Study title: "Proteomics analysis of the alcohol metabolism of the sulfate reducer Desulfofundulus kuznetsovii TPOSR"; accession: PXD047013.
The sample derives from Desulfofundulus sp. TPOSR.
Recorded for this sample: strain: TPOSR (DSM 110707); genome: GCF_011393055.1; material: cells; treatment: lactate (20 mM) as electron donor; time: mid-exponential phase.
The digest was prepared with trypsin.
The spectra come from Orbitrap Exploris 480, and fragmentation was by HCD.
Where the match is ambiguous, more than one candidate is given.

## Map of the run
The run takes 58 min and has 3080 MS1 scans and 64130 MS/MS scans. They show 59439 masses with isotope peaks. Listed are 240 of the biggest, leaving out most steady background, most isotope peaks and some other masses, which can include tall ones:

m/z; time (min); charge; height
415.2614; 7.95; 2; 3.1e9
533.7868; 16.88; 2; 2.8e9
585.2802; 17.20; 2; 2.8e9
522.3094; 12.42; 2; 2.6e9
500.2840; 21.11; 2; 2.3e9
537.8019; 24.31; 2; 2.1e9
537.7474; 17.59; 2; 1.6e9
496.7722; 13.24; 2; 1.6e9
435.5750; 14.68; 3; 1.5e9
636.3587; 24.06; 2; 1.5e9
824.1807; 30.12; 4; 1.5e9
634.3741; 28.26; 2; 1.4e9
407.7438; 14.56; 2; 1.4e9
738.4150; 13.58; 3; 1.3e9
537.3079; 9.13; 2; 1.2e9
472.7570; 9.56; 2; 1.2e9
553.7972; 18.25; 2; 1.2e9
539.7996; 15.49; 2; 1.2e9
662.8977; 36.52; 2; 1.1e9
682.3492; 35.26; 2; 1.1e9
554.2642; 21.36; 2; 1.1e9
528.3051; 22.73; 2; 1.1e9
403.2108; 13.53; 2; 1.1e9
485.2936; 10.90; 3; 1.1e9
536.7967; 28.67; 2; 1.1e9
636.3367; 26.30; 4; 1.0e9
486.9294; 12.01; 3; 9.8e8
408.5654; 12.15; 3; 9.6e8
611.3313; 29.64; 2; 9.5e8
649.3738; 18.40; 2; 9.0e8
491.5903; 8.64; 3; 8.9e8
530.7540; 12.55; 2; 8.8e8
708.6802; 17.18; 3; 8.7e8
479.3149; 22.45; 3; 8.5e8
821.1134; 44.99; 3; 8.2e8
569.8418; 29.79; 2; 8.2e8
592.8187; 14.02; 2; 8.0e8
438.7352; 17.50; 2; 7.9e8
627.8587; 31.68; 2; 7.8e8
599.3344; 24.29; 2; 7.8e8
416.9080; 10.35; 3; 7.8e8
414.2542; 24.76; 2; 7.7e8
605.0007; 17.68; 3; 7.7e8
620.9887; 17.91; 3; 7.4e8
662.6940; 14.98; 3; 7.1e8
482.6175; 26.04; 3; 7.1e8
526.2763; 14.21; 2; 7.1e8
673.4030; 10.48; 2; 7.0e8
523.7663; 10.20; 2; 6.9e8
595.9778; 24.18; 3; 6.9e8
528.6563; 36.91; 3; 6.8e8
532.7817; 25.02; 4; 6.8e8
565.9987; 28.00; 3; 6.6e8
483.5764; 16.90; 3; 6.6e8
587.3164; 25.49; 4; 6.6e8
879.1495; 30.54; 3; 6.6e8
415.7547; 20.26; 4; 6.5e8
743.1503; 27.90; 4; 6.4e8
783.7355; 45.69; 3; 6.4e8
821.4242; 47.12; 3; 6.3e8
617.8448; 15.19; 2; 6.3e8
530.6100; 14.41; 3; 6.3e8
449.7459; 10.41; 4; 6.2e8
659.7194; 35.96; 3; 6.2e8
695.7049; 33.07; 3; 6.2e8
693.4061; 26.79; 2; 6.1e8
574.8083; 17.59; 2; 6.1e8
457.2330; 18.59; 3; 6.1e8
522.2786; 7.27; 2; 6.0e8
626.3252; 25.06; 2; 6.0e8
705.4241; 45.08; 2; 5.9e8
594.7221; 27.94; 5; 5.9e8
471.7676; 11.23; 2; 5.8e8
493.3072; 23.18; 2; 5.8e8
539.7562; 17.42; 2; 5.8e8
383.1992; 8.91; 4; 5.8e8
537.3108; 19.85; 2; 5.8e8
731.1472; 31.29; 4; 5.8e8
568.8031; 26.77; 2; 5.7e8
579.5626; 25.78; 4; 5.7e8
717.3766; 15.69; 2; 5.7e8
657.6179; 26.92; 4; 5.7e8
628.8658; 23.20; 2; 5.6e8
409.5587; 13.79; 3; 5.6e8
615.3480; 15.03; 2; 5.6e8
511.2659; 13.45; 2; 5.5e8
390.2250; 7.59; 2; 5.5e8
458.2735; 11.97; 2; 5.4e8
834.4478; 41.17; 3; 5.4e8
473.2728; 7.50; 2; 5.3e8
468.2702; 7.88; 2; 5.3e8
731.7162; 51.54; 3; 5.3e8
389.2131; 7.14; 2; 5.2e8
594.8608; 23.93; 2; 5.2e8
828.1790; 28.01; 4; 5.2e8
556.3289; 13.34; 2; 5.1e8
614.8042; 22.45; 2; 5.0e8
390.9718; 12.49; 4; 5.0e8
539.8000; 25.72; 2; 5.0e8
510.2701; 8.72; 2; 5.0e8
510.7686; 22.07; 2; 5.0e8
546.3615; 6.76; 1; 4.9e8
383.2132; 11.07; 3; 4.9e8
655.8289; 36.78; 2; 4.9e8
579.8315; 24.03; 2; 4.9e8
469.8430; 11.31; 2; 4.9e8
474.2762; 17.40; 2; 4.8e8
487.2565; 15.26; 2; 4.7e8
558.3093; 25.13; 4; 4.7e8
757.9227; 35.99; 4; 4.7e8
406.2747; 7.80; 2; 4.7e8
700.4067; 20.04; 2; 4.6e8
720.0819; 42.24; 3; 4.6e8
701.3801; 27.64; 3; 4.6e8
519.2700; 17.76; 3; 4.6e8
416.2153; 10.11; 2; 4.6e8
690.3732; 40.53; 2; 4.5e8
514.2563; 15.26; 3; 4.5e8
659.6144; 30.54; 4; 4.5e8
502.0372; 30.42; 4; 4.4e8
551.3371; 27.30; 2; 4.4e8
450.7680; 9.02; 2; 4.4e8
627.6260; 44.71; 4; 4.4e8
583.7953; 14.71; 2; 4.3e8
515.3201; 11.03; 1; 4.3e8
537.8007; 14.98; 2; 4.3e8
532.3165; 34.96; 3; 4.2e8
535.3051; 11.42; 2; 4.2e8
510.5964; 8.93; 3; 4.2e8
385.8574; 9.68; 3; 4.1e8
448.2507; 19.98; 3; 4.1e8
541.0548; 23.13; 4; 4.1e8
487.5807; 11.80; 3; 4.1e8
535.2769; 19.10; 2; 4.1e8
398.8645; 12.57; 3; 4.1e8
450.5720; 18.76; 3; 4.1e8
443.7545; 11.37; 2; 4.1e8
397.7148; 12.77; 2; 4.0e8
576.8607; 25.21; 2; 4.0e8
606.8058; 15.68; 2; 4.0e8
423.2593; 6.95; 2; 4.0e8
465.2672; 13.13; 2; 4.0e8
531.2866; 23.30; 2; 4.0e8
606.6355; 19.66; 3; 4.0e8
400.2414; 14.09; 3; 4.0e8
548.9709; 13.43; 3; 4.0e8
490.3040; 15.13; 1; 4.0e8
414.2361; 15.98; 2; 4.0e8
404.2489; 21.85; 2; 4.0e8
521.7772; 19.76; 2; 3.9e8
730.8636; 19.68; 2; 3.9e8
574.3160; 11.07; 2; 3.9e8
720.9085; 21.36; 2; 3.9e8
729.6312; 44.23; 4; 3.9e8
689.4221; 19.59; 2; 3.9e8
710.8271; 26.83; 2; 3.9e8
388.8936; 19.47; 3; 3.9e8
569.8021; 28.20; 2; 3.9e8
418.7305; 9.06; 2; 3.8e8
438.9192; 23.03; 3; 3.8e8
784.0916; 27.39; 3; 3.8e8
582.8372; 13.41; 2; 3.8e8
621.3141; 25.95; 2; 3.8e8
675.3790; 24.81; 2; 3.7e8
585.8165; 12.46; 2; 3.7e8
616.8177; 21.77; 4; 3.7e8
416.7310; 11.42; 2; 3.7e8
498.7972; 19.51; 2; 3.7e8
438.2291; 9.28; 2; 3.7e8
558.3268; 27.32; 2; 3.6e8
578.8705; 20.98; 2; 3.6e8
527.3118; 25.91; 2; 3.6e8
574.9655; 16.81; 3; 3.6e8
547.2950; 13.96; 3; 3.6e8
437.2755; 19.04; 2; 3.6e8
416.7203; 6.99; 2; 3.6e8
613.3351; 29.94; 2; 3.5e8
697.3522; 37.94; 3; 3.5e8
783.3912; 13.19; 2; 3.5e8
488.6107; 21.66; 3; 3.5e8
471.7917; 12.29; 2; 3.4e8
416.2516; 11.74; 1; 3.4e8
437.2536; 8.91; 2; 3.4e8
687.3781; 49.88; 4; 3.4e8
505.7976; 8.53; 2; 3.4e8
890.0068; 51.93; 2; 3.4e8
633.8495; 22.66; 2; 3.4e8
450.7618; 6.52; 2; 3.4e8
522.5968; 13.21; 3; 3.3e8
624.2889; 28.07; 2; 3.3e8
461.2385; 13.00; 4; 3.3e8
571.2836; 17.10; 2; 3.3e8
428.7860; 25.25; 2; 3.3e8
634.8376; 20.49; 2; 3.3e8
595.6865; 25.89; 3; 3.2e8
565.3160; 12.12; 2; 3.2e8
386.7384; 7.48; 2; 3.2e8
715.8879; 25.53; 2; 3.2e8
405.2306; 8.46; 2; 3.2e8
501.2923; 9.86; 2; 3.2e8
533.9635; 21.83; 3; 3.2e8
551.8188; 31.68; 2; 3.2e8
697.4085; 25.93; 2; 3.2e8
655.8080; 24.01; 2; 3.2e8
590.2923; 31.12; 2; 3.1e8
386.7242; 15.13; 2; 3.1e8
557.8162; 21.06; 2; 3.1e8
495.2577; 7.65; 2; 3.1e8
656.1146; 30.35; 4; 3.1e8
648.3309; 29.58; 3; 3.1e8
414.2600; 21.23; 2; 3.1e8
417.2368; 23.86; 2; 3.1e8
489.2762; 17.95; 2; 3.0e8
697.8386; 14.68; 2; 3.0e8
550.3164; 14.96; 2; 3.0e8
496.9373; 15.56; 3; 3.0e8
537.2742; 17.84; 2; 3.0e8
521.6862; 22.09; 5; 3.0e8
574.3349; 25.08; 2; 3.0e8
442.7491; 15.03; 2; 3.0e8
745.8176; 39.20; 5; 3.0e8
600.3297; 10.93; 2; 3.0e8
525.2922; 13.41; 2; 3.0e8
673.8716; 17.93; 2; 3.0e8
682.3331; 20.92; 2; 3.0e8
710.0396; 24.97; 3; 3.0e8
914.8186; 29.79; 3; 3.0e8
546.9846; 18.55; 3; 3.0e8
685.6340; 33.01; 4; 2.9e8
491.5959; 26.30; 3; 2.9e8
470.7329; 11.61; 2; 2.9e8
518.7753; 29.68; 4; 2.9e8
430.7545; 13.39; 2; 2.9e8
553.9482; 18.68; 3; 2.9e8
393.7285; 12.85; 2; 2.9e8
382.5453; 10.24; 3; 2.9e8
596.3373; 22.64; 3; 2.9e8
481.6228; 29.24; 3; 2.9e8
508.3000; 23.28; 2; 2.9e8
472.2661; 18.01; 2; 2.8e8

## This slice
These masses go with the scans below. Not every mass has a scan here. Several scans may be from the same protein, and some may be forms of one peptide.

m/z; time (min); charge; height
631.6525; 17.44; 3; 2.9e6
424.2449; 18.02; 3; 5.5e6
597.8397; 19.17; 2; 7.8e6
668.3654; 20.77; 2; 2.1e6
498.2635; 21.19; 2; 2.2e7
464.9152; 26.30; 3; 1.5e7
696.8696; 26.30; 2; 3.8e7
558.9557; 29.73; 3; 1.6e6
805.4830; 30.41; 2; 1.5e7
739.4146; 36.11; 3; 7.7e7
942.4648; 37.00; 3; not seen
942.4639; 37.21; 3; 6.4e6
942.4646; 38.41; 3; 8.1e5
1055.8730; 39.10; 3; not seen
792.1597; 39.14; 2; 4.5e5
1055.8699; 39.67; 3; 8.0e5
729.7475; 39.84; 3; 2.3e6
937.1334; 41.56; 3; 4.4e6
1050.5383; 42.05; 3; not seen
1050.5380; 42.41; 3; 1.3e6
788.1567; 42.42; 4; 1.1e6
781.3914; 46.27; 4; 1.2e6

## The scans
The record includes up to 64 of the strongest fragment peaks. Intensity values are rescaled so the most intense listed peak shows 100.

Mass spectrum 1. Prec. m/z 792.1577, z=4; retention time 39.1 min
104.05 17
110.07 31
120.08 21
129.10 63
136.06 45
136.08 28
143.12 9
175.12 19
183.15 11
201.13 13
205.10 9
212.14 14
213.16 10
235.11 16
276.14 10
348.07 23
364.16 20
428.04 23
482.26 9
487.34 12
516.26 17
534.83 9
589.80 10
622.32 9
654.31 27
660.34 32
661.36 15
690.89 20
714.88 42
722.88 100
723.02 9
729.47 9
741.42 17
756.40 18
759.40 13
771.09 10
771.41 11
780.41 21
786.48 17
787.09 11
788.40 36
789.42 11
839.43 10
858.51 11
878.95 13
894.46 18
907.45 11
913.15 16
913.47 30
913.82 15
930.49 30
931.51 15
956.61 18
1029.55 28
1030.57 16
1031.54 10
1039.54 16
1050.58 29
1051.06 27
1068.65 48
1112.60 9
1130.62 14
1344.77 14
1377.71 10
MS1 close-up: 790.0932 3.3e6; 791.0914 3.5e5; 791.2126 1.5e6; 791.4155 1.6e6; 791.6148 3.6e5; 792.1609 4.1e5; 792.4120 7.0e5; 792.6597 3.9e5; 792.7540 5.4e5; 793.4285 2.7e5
Assignment: YAELKPDIVTMDITMPEM(ox)DGIEAVKAIR [about even]; alternatively YAELKPDIVTMDITM(ox)PEMDGIEAVKAIR [less likely]
Localization is not certain.
Interpreted peaks for the leading candidate: 175.12 -> y1 +R, 487.34 -> y4 +KAI, 786.48 -> y7 +EAV, 956.61 -> y9 +GI, 722.88 -> y13++, 482.26 -> y13+++, 788.40 -> y14++ +M, 235.11 -> b2 +YA, 364.16 -> b3 +E, 930.49 -> b8, 1029.55 -> b9 +V, 1130.62 -> b10 +T, 690.89 -> y13-CH4SO++, 756.40 -> y14-CH4SO++, 913.47 -> b8-NH3, 1112.60 -> b10-H2O, 622.32 -> b11-H2O++, 104.05 -> imm M, 136.08 -> imm Y

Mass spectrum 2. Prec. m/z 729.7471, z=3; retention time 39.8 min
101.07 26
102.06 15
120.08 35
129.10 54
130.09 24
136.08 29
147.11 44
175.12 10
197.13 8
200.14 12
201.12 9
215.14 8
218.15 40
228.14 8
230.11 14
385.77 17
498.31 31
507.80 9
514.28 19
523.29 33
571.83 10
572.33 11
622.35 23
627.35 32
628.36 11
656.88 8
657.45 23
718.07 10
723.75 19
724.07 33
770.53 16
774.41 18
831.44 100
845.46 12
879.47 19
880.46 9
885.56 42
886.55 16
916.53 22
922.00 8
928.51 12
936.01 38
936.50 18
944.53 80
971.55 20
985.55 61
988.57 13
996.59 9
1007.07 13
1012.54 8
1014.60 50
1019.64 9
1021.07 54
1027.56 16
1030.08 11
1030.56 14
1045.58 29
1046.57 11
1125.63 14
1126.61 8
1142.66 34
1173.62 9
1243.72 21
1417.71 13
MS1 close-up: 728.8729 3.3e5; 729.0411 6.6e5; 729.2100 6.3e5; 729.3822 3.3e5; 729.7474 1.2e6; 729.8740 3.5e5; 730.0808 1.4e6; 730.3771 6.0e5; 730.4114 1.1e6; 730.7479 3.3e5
Assignment: RLIDEFGLTQEDIARLVAK [almost certain]
Interpreted peaks: 147.11 -> y1 +K, 218.15 -> y2 +A, 657.45 -> y6, 770.53 -> y7 +I, 385.77 -> y7++, 885.56 -> y8 +D, 1014.60 -> y9 +E, 507.80 -> y9++, 1142.66 -> y10 +Q, 571.83 -> y10++, 1243.72 -> y11 +T, 622.35 -> y11++, 845.46 -> y15++, 498.31 -> b4, 627.35 -> b5 +E, 774.41 -> b6 +F, 831.44 -> b7 +G, 944.53 -> b8 +L, 1045.58 -> b9 +T, 523.29 -> b9++, 1173.62 -> b10 +Q, 1417.71 -> b12 +ED, 879.47 -> b15++ +IAR, 936.01 -> b16++ +L, 985.55 -> b17++ +V, 1021.07 -> b18++ +A, 129.10 -> y1-H2O, 130.09 -> y1-NH3, 200.14 -> y2-H2O, 201.12 -> y2-NH3, 996.59 -> y9-H2O, 1125.63 -> y10-NH3, 1007.07 -> y18-H2O++, 1027.56 -> b9-H2O, 514.28 -> b9-H2O++, 1012.54 -> b18-NH3++, 916.53 -> a8, 723.75 -> prec-H2O+++, 724.07 -> prec-NH3+++, 197.13 -> internal LT-H2O, 215.14 -> internal LT, 230.11 -> internal TQ, 101.07 -> imm Q, 102.06 -> imm E, 120.08 -> imm F, 572.33 -> y10++ isotope

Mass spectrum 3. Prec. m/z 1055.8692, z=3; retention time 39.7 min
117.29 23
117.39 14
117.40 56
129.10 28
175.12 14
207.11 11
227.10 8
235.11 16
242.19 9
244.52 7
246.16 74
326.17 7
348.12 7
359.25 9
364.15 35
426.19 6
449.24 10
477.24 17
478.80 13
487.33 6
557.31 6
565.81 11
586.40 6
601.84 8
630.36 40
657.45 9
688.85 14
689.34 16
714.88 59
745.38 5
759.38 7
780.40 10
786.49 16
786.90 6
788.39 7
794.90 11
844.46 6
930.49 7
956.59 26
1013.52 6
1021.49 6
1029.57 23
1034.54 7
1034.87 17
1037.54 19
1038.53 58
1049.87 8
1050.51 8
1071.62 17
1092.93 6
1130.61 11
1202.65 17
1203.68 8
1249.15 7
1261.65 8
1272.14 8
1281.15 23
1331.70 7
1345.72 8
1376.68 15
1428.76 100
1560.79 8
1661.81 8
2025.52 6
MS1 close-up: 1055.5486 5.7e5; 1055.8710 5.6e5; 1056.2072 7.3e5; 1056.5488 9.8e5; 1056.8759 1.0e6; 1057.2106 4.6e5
Assignment: YAELKPDIVTMDITM(ox)PEMDGIEAVKAIR [almost certain]
Interpreted peaks: 175.12 -> y1 +R, 359.25 -> y3 +AI, 487.33 -> y4 +K, 586.40 -> y5 +V, 657.45 -> y6 +A, 786.49 -> y7 +E, 956.59 -> y9 +GI, 478.80 -> y9++, 1071.62 -> y10 +D, 1202.65 -> y11 +M, 601.84 -> y11++, 1331.70 -> y12 +E, 1428.76 -> y13 +P, 714.88 -> y13++, 788.39 -> y14++ +M(ox), 1281.15 -> y23++, 235.11 -> b2 +YA, 364.15 -> b3 +E, 477.24 -> b4 +L, 930.49 -> b8, 1029.57 -> b9 +V, 1130.61 -> b10 +T, 565.81 -> b10++, 1261.65 -> b11 +M, 1376.68 -> b12 +D, 688.85 -> b12++, 745.38 -> b13++ +I, 1249.15 -> y23-CH4SO++, 1272.14 -> y23-H2O++, 786.90 -> b14-H2O++, 207.11 -> a2, 1034.54 -> prec-CH4SO+++, 1049.87 -> prec-H2O+++, 227.10 -> internal PE, 242.19 -> internal LK, 326.17 -> internal PDI, 348.12 -> internal TMD, 689.34 -> b12++ isotope, 1034.87 -> prec-CH4SO+++ isotope

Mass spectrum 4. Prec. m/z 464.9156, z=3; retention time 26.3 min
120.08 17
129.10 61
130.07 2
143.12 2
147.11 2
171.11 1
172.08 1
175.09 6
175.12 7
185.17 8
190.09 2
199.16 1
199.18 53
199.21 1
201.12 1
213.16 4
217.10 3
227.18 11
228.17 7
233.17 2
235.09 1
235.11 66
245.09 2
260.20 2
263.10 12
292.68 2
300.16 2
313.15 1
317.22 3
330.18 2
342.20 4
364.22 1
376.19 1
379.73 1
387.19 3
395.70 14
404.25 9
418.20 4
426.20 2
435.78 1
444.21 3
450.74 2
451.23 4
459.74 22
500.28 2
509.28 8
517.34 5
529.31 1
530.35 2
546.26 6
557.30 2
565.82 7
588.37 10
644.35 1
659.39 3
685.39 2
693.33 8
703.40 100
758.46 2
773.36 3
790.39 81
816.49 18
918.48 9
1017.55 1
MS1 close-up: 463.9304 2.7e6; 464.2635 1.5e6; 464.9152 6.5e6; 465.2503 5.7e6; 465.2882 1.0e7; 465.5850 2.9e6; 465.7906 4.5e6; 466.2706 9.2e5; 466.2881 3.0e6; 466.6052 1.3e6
Assignment: DFIVKPFQQDR [almost certain]
Interpreted peaks: 175.12 -> y1 +R, 418.20 -> y3 +QD, 546.26 -> y4 +Q, 693.33 -> y5 +F, 790.39 -> y6 +P, 395.70 -> y6++, 918.48 -> y7 +K, 459.74 -> y7++, 1017.55 -> y8 +V, 509.28 -> y8++, 565.82 -> y9++ +I, 263.10 -> b2 +DF, 376.19 -> b3 +I, 773.36 -> y6-NH3, 387.19 -> y6-NH3++, 450.74 -> y7-H2O++, 451.23 -> y7-NH3++, 245.09 -> b2-H2O, 235.11 -> a2, 185.17 -> internal IV-CO, 213.16 -> internal IV, 228.17 -> internal VK, 120.08 -> imm F
Further peaks fit a co-eluting peptide: LIDAISGLK (2+, m/z 465.29): 147.11 -> y1, 227.18 -> b2, 260.20 -> y2, 317.22 -> y3, 342.20 -> b3, 404.25 -> y4, 517.34 -> y5, 588.37 -> y6, 703.40 -> y7, 816.49 -> y8

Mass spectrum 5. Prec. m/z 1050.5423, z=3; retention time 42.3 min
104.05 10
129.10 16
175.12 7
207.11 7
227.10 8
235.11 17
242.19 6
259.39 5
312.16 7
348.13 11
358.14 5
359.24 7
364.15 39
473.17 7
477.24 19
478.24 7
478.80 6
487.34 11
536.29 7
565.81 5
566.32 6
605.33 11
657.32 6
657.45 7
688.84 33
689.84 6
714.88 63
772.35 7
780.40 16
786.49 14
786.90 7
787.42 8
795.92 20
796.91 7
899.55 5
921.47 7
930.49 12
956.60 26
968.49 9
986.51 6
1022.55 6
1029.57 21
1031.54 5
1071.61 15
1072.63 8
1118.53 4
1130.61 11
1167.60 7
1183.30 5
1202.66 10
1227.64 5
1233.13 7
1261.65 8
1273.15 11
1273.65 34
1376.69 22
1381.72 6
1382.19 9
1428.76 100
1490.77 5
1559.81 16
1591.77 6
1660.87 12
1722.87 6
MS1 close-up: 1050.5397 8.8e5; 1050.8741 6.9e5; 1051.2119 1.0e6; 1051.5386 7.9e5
Compared with scan 3, the neutral mass is about 15.98 Da lighter. Shared peaks include scan 3's y6, y7, y9, y9++, y10, y11, y13 and y13++. Shifted by that mass, divided by the ion's charge: scan 3's y14++ to 780.40, y23++ to 1273.15.
Assignment: YAELKPDIVTMDITMPEMDGIEAVKAIR [almost certain]
Interpreted peaks: 175.12 -> y1 +R, 359.24 -> y3 +AI, 487.34 -> y4 +K, 657.45 -> y6 +AV, 786.49 -> y7 +E, 899.55 -> y8 +I, 956.60 -> y9 +G, 478.80 -> y9++, 1071.61 -> y10 +D, 1202.66 -> y11 +M, 1428.76 -> y13 +PE, 714.88 -> y13++, 1559.81 -> y14 +M, 780.40 -> y14++, 1660.87 -> y15 +T, 1273.15 -> y23++, 235.11 -> b2 +YA, 364.15 -> b3 +E, 477.24 -> b4 +L, 605.33 -> b5 +K, 930.49 -> b8 +PDI, 1029.57 -> b9 +V, 1130.61 -> b10 +T, 565.81 -> b10++, 1261.65 -> b11 +M, 1376.69 -> b12 +D, 688.84 -> b12++, 795.92 -> b14++ +IT, 786.90 -> b14-H2O++, 207.11 -> a2, 227.10 -> internal PE, 242.19 -> internal LK, 348.13 -> internal TMD, 358.14 -> internal MPE, 473.17 -> internal PEMD, 104.05 -> imm M

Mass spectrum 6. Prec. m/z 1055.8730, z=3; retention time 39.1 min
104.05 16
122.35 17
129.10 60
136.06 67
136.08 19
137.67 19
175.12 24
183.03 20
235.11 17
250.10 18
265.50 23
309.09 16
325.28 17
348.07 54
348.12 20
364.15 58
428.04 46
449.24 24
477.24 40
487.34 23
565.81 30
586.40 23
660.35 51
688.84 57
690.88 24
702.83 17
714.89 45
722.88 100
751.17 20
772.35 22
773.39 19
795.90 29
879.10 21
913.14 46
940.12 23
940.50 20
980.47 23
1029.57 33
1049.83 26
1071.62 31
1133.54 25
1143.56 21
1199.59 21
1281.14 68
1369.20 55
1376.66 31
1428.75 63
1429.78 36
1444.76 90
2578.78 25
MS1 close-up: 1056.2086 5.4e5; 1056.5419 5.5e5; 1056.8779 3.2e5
The same precursor as scan 3. A modification may sit on another residue here, which would move the fragments between the two sites. Recurring here: that scan's b10++, b12, b12++, y1, y4, y5, y10 and y23++.
Assignment: YAELKPDIVTMDITMPEM(ox)DGIEAVKAIR [about even]; alternatively YAELKPDIVTMDITM(ox)PEMDGIEAVKAIR [less likely]
Localization is not certain.
Interpreted peaks for the leading candidate: 175.12 -> y1 +R, 487.34 -> y4 +KAI, 586.40 -> y5 +V, 1071.62 -> y10, 1444.76 -> y13 +PEM(ox), 722.88 -> y13++, 1281.14 -> y23++, 235.11 -> b2 +YA, 364.15 -> b3 +E, 477.24 -> b4 +L, 1029.57 -> b9, 565.81 -> b10++ +T, 1376.66 -> b12 +MD, 688.84 -> b12++, 795.90 -> b14++ +IT, 690.88 -> y13-CH4SO++, 449.24 -> a4, 348.12 -> internal TMD, 104.05 -> imm M, 136.08 -> imm Y

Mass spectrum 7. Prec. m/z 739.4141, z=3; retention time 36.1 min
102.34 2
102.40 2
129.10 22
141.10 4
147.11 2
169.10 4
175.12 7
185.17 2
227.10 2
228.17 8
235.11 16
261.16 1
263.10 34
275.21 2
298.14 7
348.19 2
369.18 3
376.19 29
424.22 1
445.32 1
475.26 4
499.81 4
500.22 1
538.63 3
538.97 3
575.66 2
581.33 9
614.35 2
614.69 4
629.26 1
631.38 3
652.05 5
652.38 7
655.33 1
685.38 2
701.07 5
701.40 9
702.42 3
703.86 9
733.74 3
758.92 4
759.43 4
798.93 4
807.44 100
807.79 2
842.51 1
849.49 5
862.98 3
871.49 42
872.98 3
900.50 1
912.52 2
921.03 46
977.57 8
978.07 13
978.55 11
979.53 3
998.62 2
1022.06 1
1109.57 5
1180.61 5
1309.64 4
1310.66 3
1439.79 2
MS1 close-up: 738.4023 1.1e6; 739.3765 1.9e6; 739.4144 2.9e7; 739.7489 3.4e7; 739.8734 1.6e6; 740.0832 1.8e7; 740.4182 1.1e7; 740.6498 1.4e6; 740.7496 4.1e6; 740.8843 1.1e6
Compared with scan 4, the neutral mass is about 823.50 Da heavier. Shared peaks include scan 4's b2, b3 and y1. Moved by the same mass, divided by the ion's charge: scan 4's y6++ to 807.44 (y13++ here), y7++ to 871.49 (y14++ here), y8++ to 921.03 (y15++ here), y9++ to 977.57 (y16++ here).
Assignment: DFIVKPFQQDRLLQAIER [more likely than not]; alternatively DFIVKPFQQDRILQAIER [less likely]
The I/L forms fit the peaks equally well.
Interpreted peaks for the leading candidate: 175.12 -> y1 +R, 842.51 -> y7, 998.62 -> y8 +R, 499.81 -> y8++, 685.38 -> y11++ +QQD, 758.92 -> y12++ +F, 807.44 -> y13++ +P, 871.49 -> y14++ +K, 921.03 -> y15++ +V, 614.35 -> y15+++, 977.57 -> y16++ +I, 652.05 -> y16+++, 701.07 -> y17+++ +F, 263.10 -> b2 +DF, 376.19 -> b3 +I, 475.26 -> b4 +V, 900.50 -> b15++, 798.93 -> y13-NH3++, 862.98 -> y14-NH3++, 912.52 -> y15-NH3++, 235.11 -> a2, 348.19 -> a3, 733.74 -> prec-NH3+++, 228.17 -> internal VK, 261.16 -> internal FI, 614.69 -> y15+++ isotope, 652.38 -> y16+++ isotope, 701.40 -> y17+++ isotope, 759.43 -> y12++ isotope, 978.07 -> y16++ isotope

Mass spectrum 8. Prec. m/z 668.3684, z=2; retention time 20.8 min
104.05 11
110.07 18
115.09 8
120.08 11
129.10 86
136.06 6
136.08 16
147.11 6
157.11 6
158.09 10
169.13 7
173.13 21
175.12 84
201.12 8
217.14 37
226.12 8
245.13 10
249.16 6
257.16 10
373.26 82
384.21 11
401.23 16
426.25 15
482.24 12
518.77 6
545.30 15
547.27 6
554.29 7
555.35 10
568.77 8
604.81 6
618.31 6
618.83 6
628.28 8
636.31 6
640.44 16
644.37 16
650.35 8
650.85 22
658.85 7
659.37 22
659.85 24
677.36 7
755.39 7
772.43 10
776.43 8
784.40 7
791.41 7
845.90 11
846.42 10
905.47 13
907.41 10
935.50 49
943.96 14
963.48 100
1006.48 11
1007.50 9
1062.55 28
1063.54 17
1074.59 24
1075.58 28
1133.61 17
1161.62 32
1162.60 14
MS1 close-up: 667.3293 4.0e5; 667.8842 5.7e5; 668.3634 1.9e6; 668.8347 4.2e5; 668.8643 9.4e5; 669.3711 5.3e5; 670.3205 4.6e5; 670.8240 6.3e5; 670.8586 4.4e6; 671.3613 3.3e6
Assignment: M(ox)IRFQVGDVVR [highly likely]
Interpreted peaks: 175.12 -> y1 +R, 373.26 -> y3 +VV, 545.30 -> y5 +GD, 644.37 -> y6 +V, 772.43 -> y7 +Q, 1075.58 -> y9 +RF, 963.48 -> b8, 482.24 -> b8++, 1062.55 -> b9 +V, 1161.62 -> b10 +V, 157.11 -> y1-H2O, 158.09 -> y1-NH3, 257.16 -> y2-NH3, 755.39 -> y7-NH3, 547.27 -> b4-NH3, 659.37 -> prec-H2O++, 659.85 -> prec-NH3++, 104.05 -> imm M, 120.08 -> imm F

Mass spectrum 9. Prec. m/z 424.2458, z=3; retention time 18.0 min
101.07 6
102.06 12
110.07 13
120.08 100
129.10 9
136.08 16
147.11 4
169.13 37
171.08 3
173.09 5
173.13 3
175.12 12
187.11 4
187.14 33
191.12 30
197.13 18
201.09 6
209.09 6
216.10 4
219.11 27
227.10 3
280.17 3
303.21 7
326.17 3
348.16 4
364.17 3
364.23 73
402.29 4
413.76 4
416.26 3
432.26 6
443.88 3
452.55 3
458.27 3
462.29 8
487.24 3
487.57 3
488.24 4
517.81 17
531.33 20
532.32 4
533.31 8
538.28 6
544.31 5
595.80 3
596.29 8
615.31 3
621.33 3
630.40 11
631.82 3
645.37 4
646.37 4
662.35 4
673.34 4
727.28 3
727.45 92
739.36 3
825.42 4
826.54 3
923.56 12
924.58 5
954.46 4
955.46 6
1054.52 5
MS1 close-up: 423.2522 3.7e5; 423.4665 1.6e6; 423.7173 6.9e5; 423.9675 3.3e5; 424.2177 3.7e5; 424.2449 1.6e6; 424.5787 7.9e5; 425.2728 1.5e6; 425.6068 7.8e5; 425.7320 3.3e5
Assignment: FAEPVPVEKVR [almost certain]
Interpreted peaks: 175.12 -> y1 +R, 402.29 -> y3 +KV, 531.33 -> y4 +E, 630.40 -> y5 +V, 727.45 -> y6 +P, 364.23 -> y6++, 413.76 -> y7++ +V, 923.56 -> y8 +P, 462.29 -> y8++, 219.11 -> b2 +FA, 348.16 -> b3 +E, 517.81 -> y9-H2O++, 191.12 -> a2, 169.13 -> internal PV-CO, 173.09 -> internal AE-CO, 197.13 -> internal PV, 201.09 -> internal AE, 209.09 -> internal EP-H2O, 227.10 -> internal EP, 326.17 -> internal EPV, 102.06 -> imm E, 120.08 -> imm F

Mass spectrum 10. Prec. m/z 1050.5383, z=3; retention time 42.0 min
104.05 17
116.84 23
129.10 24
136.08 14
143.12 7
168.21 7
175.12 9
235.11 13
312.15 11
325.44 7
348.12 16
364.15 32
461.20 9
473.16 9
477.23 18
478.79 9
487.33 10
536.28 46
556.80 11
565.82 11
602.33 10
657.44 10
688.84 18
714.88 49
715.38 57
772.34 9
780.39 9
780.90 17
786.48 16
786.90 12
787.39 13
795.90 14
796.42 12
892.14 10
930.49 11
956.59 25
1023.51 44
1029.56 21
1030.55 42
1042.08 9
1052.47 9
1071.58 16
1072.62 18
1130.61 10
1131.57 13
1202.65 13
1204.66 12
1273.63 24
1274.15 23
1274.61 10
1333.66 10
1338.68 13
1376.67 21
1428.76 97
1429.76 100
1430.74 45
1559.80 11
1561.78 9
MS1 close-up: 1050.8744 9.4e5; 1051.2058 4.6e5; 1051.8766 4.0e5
Same precursor as scan 5 and at about the same time. Recurring here: that scan's y7, y9, y9++, y11, y13, y13++, y14 and y14++.
Assignment: YAELKPDIVTMDITMPEMDGIEAVKAIR [almost certain]
Interpreted peaks: 175.12 -> y1 +R, 487.33 -> y4 +KAI, 657.44 -> y6 +AV, 786.48 -> y7 +E, 956.59 -> y9 +GI, 478.79 -> y9++, 1202.65 -> y11 +MD, 1428.76 -> y13 +PE, 714.88 -> y13++, 1559.80 -> y14 +M, 780.39 -> y14++, 235.11 -> b2 +YA, 364.15 -> b3 +E, 477.23 -> b4 +L, 930.49 -> b8, 1029.56 -> b9 +V, 1130.61 -> b10 +T, 565.82 -> b10++, 1376.67 -> b12 +MD, 688.84 -> b12++, 795.90 -> b14++ +IT, 556.80 -> b10-H2O++, 786.90 -> b14-H2O++, 787.39 -> b14-NH3++, 348.12 -> internal TMD, 104.05 -> imm M, 136.08 -> imm Y, 715.38 -> y13++ isotope, 1429.76 -> y13 isotope

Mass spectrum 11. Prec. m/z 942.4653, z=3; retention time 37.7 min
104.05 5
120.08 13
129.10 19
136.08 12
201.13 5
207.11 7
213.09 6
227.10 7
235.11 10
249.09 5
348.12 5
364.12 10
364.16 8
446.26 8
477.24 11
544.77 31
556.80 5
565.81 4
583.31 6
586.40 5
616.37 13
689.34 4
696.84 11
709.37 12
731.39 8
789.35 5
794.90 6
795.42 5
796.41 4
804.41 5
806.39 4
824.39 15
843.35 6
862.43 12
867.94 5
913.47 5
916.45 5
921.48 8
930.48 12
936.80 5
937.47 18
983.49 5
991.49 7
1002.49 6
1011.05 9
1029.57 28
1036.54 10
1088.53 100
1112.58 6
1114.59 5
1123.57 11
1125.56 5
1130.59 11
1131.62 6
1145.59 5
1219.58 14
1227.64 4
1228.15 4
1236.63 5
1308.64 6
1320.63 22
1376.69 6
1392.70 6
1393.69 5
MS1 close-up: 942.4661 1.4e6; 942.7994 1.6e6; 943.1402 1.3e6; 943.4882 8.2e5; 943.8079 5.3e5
Relative to scan 3, this peptide measures about 340.21 Da lighter. Recurring here: that scan's b2, b4, b8, b9, b10 and b10++. Moved by the same mass, divided by the ion's charge: scan 3's y9 to 616.37 (y6 here), y11 to 862.43 (y8 here), y12 to 991.49 (y9 here), y13 to 1088.53 (y10 here), y13++ to 544.77 (y10++ here).
Assignment: YAELKPDIVTM(ox)DITMPEMDGIEAVK [almost certain]
Interpreted peaks: 446.26 -> y4, 616.37 -> y6 +GI, 731.39 -> y7 +D, 862.43 -> y8 +M, 991.49 -> y9 +E, 1088.53 -> y10 +P, 544.77 -> y10++, 1219.58 -> y11 +M, 1320.63 -> y12 +T, 235.11 -> b2 +YA, 477.24 -> b4 +EL, 930.48 -> b8, 1029.57 -> b9 +V, 1130.59 -> b10 +T, 565.81 -> b10++, 696.84 -> b12++ +M(ox)D, 129.10 -> y1-H2O, 913.47 -> b8-NH3, 1112.58 -> b10-H2O, 556.80 -> b10-H2O++, 794.90 -> b14-H2O++, 207.11 -> a2, 936.80 -> prec-NH3+++, 201.13 -> internal VT, 213.09 -> internal PD, 227.10 -> internal PE, 249.09 -> internal TM(ox), 364.12 -> internal TM(ox)D, 104.05 -> imm M, 136.08 -> imm Y

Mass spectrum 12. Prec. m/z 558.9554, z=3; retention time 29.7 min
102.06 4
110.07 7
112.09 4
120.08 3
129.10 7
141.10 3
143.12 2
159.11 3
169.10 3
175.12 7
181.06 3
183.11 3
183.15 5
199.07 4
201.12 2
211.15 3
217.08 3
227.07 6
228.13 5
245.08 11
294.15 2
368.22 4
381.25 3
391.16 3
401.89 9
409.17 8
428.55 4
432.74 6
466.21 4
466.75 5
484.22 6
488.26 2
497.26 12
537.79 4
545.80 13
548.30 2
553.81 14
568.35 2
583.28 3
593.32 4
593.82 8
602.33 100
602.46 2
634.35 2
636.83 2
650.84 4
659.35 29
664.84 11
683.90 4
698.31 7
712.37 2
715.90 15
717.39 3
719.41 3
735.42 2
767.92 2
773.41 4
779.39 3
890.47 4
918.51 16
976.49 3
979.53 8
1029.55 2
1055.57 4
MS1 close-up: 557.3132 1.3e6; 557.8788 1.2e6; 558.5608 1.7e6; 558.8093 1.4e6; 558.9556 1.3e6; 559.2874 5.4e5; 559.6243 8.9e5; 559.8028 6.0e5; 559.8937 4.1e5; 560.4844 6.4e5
Assignment: EDLNPLEEAVAYRR [almost certain]
Interpreted peaks: 175.12 -> y1 +R, 735.42 -> y6, 368.22 -> y6++, 432.74 -> y7++ +E, 497.26 -> y8++ +E, 553.81 -> y9++ +L, 602.33 -> y10++ +P, 659.35 -> y11++ +N, 715.90 -> y12++ +L, 773.41 -> y13++ +D, 245.08 -> b2 +ED, 548.30 -> y4-NH3, 976.49 -> y8-NH3, 488.26 -> y8-H2O++, 593.32 -> y10-H2O++, 593.82 -> y10-NH3++, 650.84 -> y11-NH3++, 227.07 -> b2-H2O, 102.06 -> a1, 217.08 -> a2, 183.15 -> internal PL-CO, 211.15 -> internal PL, 228.13 -> internal LN, 112.09 -> imm R-NH3

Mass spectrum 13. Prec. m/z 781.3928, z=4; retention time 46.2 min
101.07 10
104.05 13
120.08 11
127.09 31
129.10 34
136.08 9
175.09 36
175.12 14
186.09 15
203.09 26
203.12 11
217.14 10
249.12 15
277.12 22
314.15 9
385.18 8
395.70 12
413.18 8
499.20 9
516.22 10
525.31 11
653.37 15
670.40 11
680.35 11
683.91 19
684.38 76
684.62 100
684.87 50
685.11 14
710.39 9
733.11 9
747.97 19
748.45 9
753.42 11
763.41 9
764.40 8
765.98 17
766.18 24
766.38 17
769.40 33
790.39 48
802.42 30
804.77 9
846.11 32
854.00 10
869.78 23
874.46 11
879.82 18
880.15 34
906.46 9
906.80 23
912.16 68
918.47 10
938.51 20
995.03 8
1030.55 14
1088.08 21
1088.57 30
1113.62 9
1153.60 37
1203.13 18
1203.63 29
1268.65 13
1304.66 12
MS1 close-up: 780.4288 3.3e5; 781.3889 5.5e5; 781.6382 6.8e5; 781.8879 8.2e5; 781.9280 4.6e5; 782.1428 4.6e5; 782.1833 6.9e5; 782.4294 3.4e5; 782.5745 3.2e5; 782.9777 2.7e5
Compared with scan 4, this peptide measures about 1729.82 Da heavier. The peaks in common include that scan's y1, y6, y6++ and y7.
Assignment: AMGQQAMVMDAIQAGARDFIVKPFQQDR [highly likely]
Interpreted peaks: 175.12 -> y1 +R, 790.39 -> y6, 395.70 -> y6++, 918.47 -> y7 +K, 874.46 -> y15++, 938.51 -> y16++ +Q, 995.03 -> y17++ +I, 1030.55 -> y18++ +A, 1088.08 -> y19++ +D, 1153.60 -> y20++ +M, 769.40 -> y20+++, 1203.13 -> y21++ +V, 802.42 -> y21+++, 1268.65 -> y22++ +M, 846.11 -> y22+++, 869.78 -> y23+++ +A, 203.09 -> b2 +AM, 516.22 -> b5 +GQQ, 1113.62 -> y9-NH3, 499.20 -> b5-NH3, 175.09 -> a2, 314.15 -> internal GQQ, 385.18 -> internal GQQA, 101.07 -> imm Q, 104.05 -> imm M, 120.08 -> imm F, 1203.63 -> y21++ isotope

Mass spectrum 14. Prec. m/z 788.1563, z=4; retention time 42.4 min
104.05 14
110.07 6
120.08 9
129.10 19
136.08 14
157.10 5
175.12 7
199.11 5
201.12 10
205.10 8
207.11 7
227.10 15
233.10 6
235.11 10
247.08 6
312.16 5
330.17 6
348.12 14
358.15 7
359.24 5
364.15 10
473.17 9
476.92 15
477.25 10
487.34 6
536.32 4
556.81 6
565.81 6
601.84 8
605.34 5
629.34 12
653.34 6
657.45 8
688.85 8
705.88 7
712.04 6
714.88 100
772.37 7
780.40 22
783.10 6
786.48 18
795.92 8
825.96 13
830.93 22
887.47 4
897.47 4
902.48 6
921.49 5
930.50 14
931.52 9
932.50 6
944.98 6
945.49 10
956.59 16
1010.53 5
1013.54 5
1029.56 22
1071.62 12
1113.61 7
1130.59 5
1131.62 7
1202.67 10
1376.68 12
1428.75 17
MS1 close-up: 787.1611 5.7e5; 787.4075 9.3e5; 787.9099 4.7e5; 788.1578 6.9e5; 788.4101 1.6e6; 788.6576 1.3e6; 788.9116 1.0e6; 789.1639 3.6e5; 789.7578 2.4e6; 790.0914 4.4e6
Same neutral mass as scan 10, at another charge and at about the same time. Shared peaks include scan 10's y1, y6, y7, y9, y11, y13, y13++ and y14++.
Assignment: YAELKPDIVTMDITMPEMDGIEAVKAIR [almost certain]
Interpreted peaks: 175.12 -> y1 +R, 359.24 -> y3 +AI, 487.34 -> y4 +K, 657.45 -> y6 +AV, 786.48 -> y7 +E, 956.59 -> y9 +GI, 1071.62 -> y10 +D, 536.32 -> y10++, 1202.67 -> y11 +M, 601.84 -> y11++, 1428.75 -> y13 +PE, 714.88 -> y13++, 476.92 -> y13+++, 780.40 -> y14++ +M, 830.93 -> y15++ +T, 887.47 -> y16++ +I, 944.98 -> y17++ +D, 235.11 -> b2 +YA, 364.15 -> b3 +E, 605.34 -> b5 +LK, 930.50 -> b8 +PDI, 1029.56 -> b9 +V, 1130.59 -> b10 +T, 565.81 -> b10++, 1376.68 -> b12 +MD, 688.85 -> b12++, 795.92 -> b14++ +IT, 705.88 -> y13-H2O++, 1113.61 -> b10-NH3, 556.81 -> b10-H2O++, 207.11 -> a2, 199.11 -> internal PE-CO, 201.12 -> internal VT, 205.10 -> internal TM-CO, 227.10 -> internal PE, 233.10 -> internal TM, 247.08 -> internal MD, 312.16 -> internal DIT-H2O, 330.17 -> internal DIT, 348.12 -> internal TMD, 358.15 -> internal MPE, 473.17 -> internal PEMD, 104.05 -> imm M, 136.08 -> imm Y, 945.49 -> y17++ isotope

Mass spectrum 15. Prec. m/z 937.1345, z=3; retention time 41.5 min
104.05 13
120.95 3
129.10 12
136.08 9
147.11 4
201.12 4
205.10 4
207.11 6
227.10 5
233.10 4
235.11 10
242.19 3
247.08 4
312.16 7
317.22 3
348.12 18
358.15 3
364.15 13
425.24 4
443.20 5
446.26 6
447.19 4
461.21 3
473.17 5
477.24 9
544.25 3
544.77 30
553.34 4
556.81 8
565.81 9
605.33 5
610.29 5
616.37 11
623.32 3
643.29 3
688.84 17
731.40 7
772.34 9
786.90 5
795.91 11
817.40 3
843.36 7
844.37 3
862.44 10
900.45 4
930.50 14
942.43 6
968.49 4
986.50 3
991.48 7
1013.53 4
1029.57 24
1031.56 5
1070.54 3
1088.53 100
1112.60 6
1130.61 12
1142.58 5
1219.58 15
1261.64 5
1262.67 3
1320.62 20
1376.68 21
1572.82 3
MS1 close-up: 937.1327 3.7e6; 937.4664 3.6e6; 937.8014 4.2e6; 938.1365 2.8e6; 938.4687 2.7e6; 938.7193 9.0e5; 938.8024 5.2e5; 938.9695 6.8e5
Compared with scan 11, the neutral mass is about 15.99 Da lighter. Recurring here: scan 11's y6, y7, y8, y9, y10, y10++, y11 and y12. Shifted by that mass, divided by the ion's charge: scan 11's b12++ to 688.84.
Assignment: YAELKPDIVTMDITMPEMDGIEAVK [almost certain]
Interpreted peaks: 147.11 -> y1 +K, 317.22 -> y3 +AV, 446.26 -> y4 +E, 616.37 -> y6 +GI, 731.40 -> y7 +D, 862.44 -> y8 +M, 991.48 -> y9 +E, 1088.53 -> y10 +P, 544.77 -> y10++, 1219.58 -> y11 +M, 610.29 -> y11++, 1320.62 -> y12 +T, 235.11 -> b2 +YA, 364.15 -> b3 +E, 477.24 -> b4 +L, 605.33 -> b5 +K, 817.40 -> b7 +PD, 930.50 -> b8 +I, 1029.57 -> b9 +V, 1130.61 -> b10 +T, 565.81 -> b10++, 1261.64 -> b11 +M, 1376.68 -> b12 +D, 688.84 -> b12++, 795.91 -> b14++ +IT, 129.10 -> y1-H2O, 1112.60 -> b10-H2O, 556.81 -> b10-H2O++, 1572.82 -> b14-H2O, 786.90 -> b14-H2O++, 207.11 -> a2, 201.12 -> internal VT, 205.10 -> internal TM-CO, 227.10 -> internal PE, 233.10 -> internal TM, 242.19 -> internal LK, 247.08 -> internal MD, 348.12 -> internal TMD, 358.15 -> internal MPE, 425.24 -> internal PDIV, 447.19 -> internal VTMD, 461.21 -> internal TMDI, 473.17 -> internal PEMD, 104.05 -> imm M, 136.08 -> imm Y

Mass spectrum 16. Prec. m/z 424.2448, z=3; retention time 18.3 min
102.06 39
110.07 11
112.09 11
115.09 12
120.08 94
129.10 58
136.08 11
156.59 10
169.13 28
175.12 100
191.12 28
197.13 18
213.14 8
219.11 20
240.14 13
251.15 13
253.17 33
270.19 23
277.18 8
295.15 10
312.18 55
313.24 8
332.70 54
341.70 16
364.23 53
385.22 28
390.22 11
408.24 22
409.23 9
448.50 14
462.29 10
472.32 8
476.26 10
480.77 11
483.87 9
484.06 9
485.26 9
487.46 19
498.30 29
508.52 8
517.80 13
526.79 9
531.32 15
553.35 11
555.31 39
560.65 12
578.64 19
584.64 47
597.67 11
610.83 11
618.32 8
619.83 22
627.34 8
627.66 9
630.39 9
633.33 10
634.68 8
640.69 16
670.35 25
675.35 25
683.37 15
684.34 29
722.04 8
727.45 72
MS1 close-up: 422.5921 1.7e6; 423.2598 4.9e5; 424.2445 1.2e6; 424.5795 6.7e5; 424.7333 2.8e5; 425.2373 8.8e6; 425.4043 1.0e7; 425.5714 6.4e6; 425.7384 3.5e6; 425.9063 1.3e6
Same precursor as scan 9 and at about the same time. Recurring here: scan 9's b2, y1, y4, y5, y6, y6++ and y8++.
Assignment: FAEPVPVEKVR [almost certain]
Interpreted peaks: 175.12 -> y1 +R, 531.32 -> y4 +EKV, 630.39 -> y5 +V, 727.45 -> y6 +P, 364.23 -> y6++, 462.29 -> y8++ +PV, 219.11 -> b2 +FA, 517.80 -> y9-H2O++, 191.12 -> a2, 102.06 -> imm E, 112.09 -> imm R-NH3, 120.08 -> imm F

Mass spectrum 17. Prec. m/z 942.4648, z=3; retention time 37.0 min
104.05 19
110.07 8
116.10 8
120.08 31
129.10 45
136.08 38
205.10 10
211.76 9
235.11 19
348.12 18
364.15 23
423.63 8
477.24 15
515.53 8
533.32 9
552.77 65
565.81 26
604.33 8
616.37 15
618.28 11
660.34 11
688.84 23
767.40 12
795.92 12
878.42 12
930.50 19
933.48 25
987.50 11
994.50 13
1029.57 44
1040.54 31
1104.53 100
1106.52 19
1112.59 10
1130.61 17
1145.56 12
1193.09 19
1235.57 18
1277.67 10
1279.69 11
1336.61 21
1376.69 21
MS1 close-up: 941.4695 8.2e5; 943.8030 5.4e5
The same precursor as scan 11. A modification may sit on another residue here, which would move the fragments between the two sites. The peaks in common include that scan's b2, b4, b8, b9, b10, b10++ and y6.
Assignment: YAELKPDIVTMDITMPEM(ox)DGIEAVK [almost certain]
Interpreted peaks: 616.37 -> y6, 878.42 -> y8 +M(ox)D, 1104.53 -> y10 +PE, 552.77 -> y10++, 1235.57 -> y11 +M, 618.28 -> y11++, 1336.61 -> y12 +T, 235.11 -> b2 +YA, 364.15 -> b3 +E, 477.24 -> b4 +L, 930.50 -> b8, 1029.57 -> b9 +V, 1130.61 -> b10 +T, 565.81 -> b10++, 1376.69 -> b12 +MD, 688.84 -> b12++, 129.10 -> y1-H2O, 1040.54 -> y10-CH4SO, 1112.59 -> b10-H2O, 348.12 -> internal TMD, 104.05 -> imm M, 136.08 -> imm Y

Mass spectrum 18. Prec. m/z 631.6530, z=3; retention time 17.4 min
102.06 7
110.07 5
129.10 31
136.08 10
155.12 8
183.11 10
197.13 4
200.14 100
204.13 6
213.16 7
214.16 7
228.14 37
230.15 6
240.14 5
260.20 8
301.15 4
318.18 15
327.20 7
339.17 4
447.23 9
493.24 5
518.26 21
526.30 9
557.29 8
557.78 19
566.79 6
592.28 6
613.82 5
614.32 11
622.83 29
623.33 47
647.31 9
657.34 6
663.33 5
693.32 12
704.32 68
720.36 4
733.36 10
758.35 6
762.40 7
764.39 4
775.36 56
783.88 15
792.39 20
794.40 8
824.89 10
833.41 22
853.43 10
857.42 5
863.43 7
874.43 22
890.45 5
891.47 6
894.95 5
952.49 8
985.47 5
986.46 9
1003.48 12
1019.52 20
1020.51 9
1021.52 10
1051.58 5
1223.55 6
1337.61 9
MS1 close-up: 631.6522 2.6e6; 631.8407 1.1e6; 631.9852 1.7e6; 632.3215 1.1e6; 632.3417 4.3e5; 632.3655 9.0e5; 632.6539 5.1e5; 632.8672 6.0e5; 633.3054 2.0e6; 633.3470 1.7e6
Assignment: NIVTKNGYEVAGEAENGK [almost certain]
Interpreted peaks: 204.13 -> y2 +GK, 318.18 -> y3 +N, 447.23 -> y4 +E, 518.26 -> y5 +A, 647.31 -> y6 +E, 704.32 -> y7 +G, 775.36 -> y8 +A, 874.43 -> y9 +V, 1003.48 -> y10 +E, 1223.55 -> y12 +GY, 1337.61 -> y13 +N, 733.36 -> y14++ +K, 783.88 -> y15++ +T, 833.41 -> y16++ +V, 228.14 -> b2 +NI, 327.20 -> b3 +V, 1019.52 -> b9, 129.10 -> y1-H2O, 301.15 -> y3-NH3, 758.35 -> y8-NH3, 985.47 -> y10-H2O, 493.24 -> y10-H2O++, 824.89 -> y16-NH3++, 200.14 -> a2, 213.16 -> internal IV, 230.15 -> internal TK, 102.06 -> imm E, 136.08 -> imm Y

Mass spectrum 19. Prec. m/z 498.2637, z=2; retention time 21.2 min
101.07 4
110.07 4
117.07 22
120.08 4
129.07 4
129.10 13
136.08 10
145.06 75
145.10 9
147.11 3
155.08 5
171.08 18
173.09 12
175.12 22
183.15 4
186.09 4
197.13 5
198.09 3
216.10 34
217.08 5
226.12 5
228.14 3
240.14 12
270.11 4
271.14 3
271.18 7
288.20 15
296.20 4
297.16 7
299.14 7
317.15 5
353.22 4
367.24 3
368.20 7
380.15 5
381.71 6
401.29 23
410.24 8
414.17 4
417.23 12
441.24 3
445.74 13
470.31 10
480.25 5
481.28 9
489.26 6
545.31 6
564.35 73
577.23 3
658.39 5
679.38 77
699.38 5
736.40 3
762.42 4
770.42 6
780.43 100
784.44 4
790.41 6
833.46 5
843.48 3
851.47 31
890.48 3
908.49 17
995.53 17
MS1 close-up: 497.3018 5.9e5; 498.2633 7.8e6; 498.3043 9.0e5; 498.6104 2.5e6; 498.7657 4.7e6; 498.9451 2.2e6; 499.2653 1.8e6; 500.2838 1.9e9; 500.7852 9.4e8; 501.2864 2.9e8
Assignment: unassigned

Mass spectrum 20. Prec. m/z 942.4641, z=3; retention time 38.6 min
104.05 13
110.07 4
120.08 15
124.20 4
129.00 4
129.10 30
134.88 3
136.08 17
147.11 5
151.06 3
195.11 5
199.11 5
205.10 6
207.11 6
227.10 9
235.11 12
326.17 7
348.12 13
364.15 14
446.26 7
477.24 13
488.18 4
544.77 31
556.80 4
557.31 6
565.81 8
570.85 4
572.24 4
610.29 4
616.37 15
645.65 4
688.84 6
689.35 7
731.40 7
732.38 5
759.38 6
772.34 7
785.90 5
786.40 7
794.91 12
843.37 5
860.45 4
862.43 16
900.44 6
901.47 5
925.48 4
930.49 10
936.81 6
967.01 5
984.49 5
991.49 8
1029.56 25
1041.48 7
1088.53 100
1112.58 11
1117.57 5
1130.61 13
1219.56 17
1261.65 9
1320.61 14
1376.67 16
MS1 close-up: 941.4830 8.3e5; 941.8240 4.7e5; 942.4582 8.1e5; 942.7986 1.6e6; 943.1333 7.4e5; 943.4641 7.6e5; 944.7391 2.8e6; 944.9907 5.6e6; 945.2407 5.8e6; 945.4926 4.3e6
Same precursor as scan 17, but 2 min later. A modification may sit on another residue here, which would move the fragments between the two sites. The peaks in common include scan 17's b4, b8, b9, b10, b10++, b12, b12++ and y6.
Assignment: YAELKPDIVTMDITM(ox)PEMDGIEAVK [about even]; alternatively YAELKPDIVTM(ox)DITMPEMDGIEAVK [about even]
Localization is not certain.
Interpreted peaks for the leading candidate: 147.11 -> y1 +K, 446.26 -> y4 +EAV, 616.37 -> y6 +GI, 731.40 -> y7 +D, 862.43 -> y8 +M, 991.49 -> y9 +E, 1088.53 -> y10 +P, 544.77 -> y10++, 235.11 -> b2 +YA, 364.15 -> b3 +E, 477.24 -> b4 +L, 930.49 -> b8, 1029.56 -> b9 +V, 1130.61 -> b10 +T, 565.81 -> b10++, 1261.65 -> b11 +M, 1376.67 -> b12 +D, 688.84 -> b12++, 129.10 -> y1-H2O, 556.80 -> b10-H2O++, 557.31 -> b10-NH3++, 207.11 -> a2, 199.11 -> internal PE-CO, 227.10 -> internal PE, 348.12 -> internal TMD, 104.05 -> imm M, 136.08 -> imm Y

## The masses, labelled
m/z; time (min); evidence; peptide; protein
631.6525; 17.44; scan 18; NIVTKNGYEVAGEAENGK; Stage 0 sporulation protein A homolog (A0A1M6FV12)
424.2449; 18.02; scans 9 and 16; FAEPVPVEKVR; secF
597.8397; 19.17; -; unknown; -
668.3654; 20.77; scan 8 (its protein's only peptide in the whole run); M(ox)IRFQVGDVVR; DUF951 domain-containing protein (A0A1M6D439) (rests on one peptide)
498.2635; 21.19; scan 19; unknown; -
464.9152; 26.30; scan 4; DFIVKPFQQDR; Stage 0 sporulation protein A homolog (A0A1M6FV12)
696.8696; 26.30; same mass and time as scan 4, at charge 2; DFIVKPFQQDR; Stage 0 sporulation protein A homolog (A0A1M6FV12)
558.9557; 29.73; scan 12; EDLNPLEEAVAYRR; Chromosome partitioning protein, ParB family (A0A1M6D2E4)
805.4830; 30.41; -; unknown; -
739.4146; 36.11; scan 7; DFIVKPFQQDRLLQAIER (I or L uncertain); Stage 0 sporulation protein A homolog (A0A1M6FV12)
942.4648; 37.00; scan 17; YAELKPDIVTMDITMPEM(ox)DGIEAVK; Stage 0 sporulation protein A homolog (A0A1M6FV12)
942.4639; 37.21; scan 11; YAELKPDIVTM(ox)DITMPEMDGIEAVK; Stage 0 sporulation protein A homolog (A0A1M6FV12)
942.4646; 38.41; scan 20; YAELKPDIVTMDITM(ox)PEMDGIEAVK (site uncertain); Stage 0 sporulation protein A homolog (A0A1M6FV12)
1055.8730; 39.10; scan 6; YAELKPDIVTMDITMPEM(ox)DGIEAVKAIR (site uncertain); Stage 0 sporulation protein A homolog (A0A1M6FV12)
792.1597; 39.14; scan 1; YAELKPDIVTMDITMPEM(ox)DGIEAVKAIR (uncertain); Stage 0 sporulation protein A homolog (A0A1M6FV12), if the peptide is right
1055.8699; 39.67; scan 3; YAELKPDIVTMDITM(ox)PEMDGIEAVKAIR; Stage 0 sporulation protein A homolog (A0A1M6FV12)
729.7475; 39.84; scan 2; RLIDEFGLTQEDIARLVAK; Chromosome partitioning protein, ParB family (A0A1M6D2E4)
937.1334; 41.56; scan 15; YAELKPDIVTMDITMPEMDGIEAVK; Stage 0 sporulation protein A homolog (A0A1M6FV12)
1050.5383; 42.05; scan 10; YAELKPDIVTMDITMPEMDGIEAVKAIR; Stage 0 sporulation protein A homolog (A0A1M6FV12)
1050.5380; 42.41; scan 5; YAELKPDIVTMDITMPEMDGIEAVKAIR; Stage 0 sporulation protein A homolog (A0A1M6FV12)
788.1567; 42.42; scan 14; YAELKPDIVTMDITMPEMDGIEAVKAIR; Stage 0 sporulation protein A homolog (A0A1M6FV12)
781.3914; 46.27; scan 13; AMGQQAMVMDAIQAGARDFIVKPFQQDR; Stage 0 sporulation protein A homolog (A0A1M6FV12)

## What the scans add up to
- Scans 2 and 12: 2 peptides of Chromosome partitioning protein, ParB family (SAMN02745219_00801, A0A1M6D2E4, Desulfofundulus thermosubterraneus). These scans cover residues 120-151 of its 291 residues.
- Scans 3, 4, 5, 6, 7, 10, 11, 13, 14, 15, 17, 18 and 20: 6 peptides of Stage 0 sporulation protein A homolog (SAMN02745219_01559, A0A1M6FV12, Desulfofundulus thermosubterraneus). These scans cover residues 20-37, 43-70 and 83-117 of its 124 residues. Scan 1 may belong here too.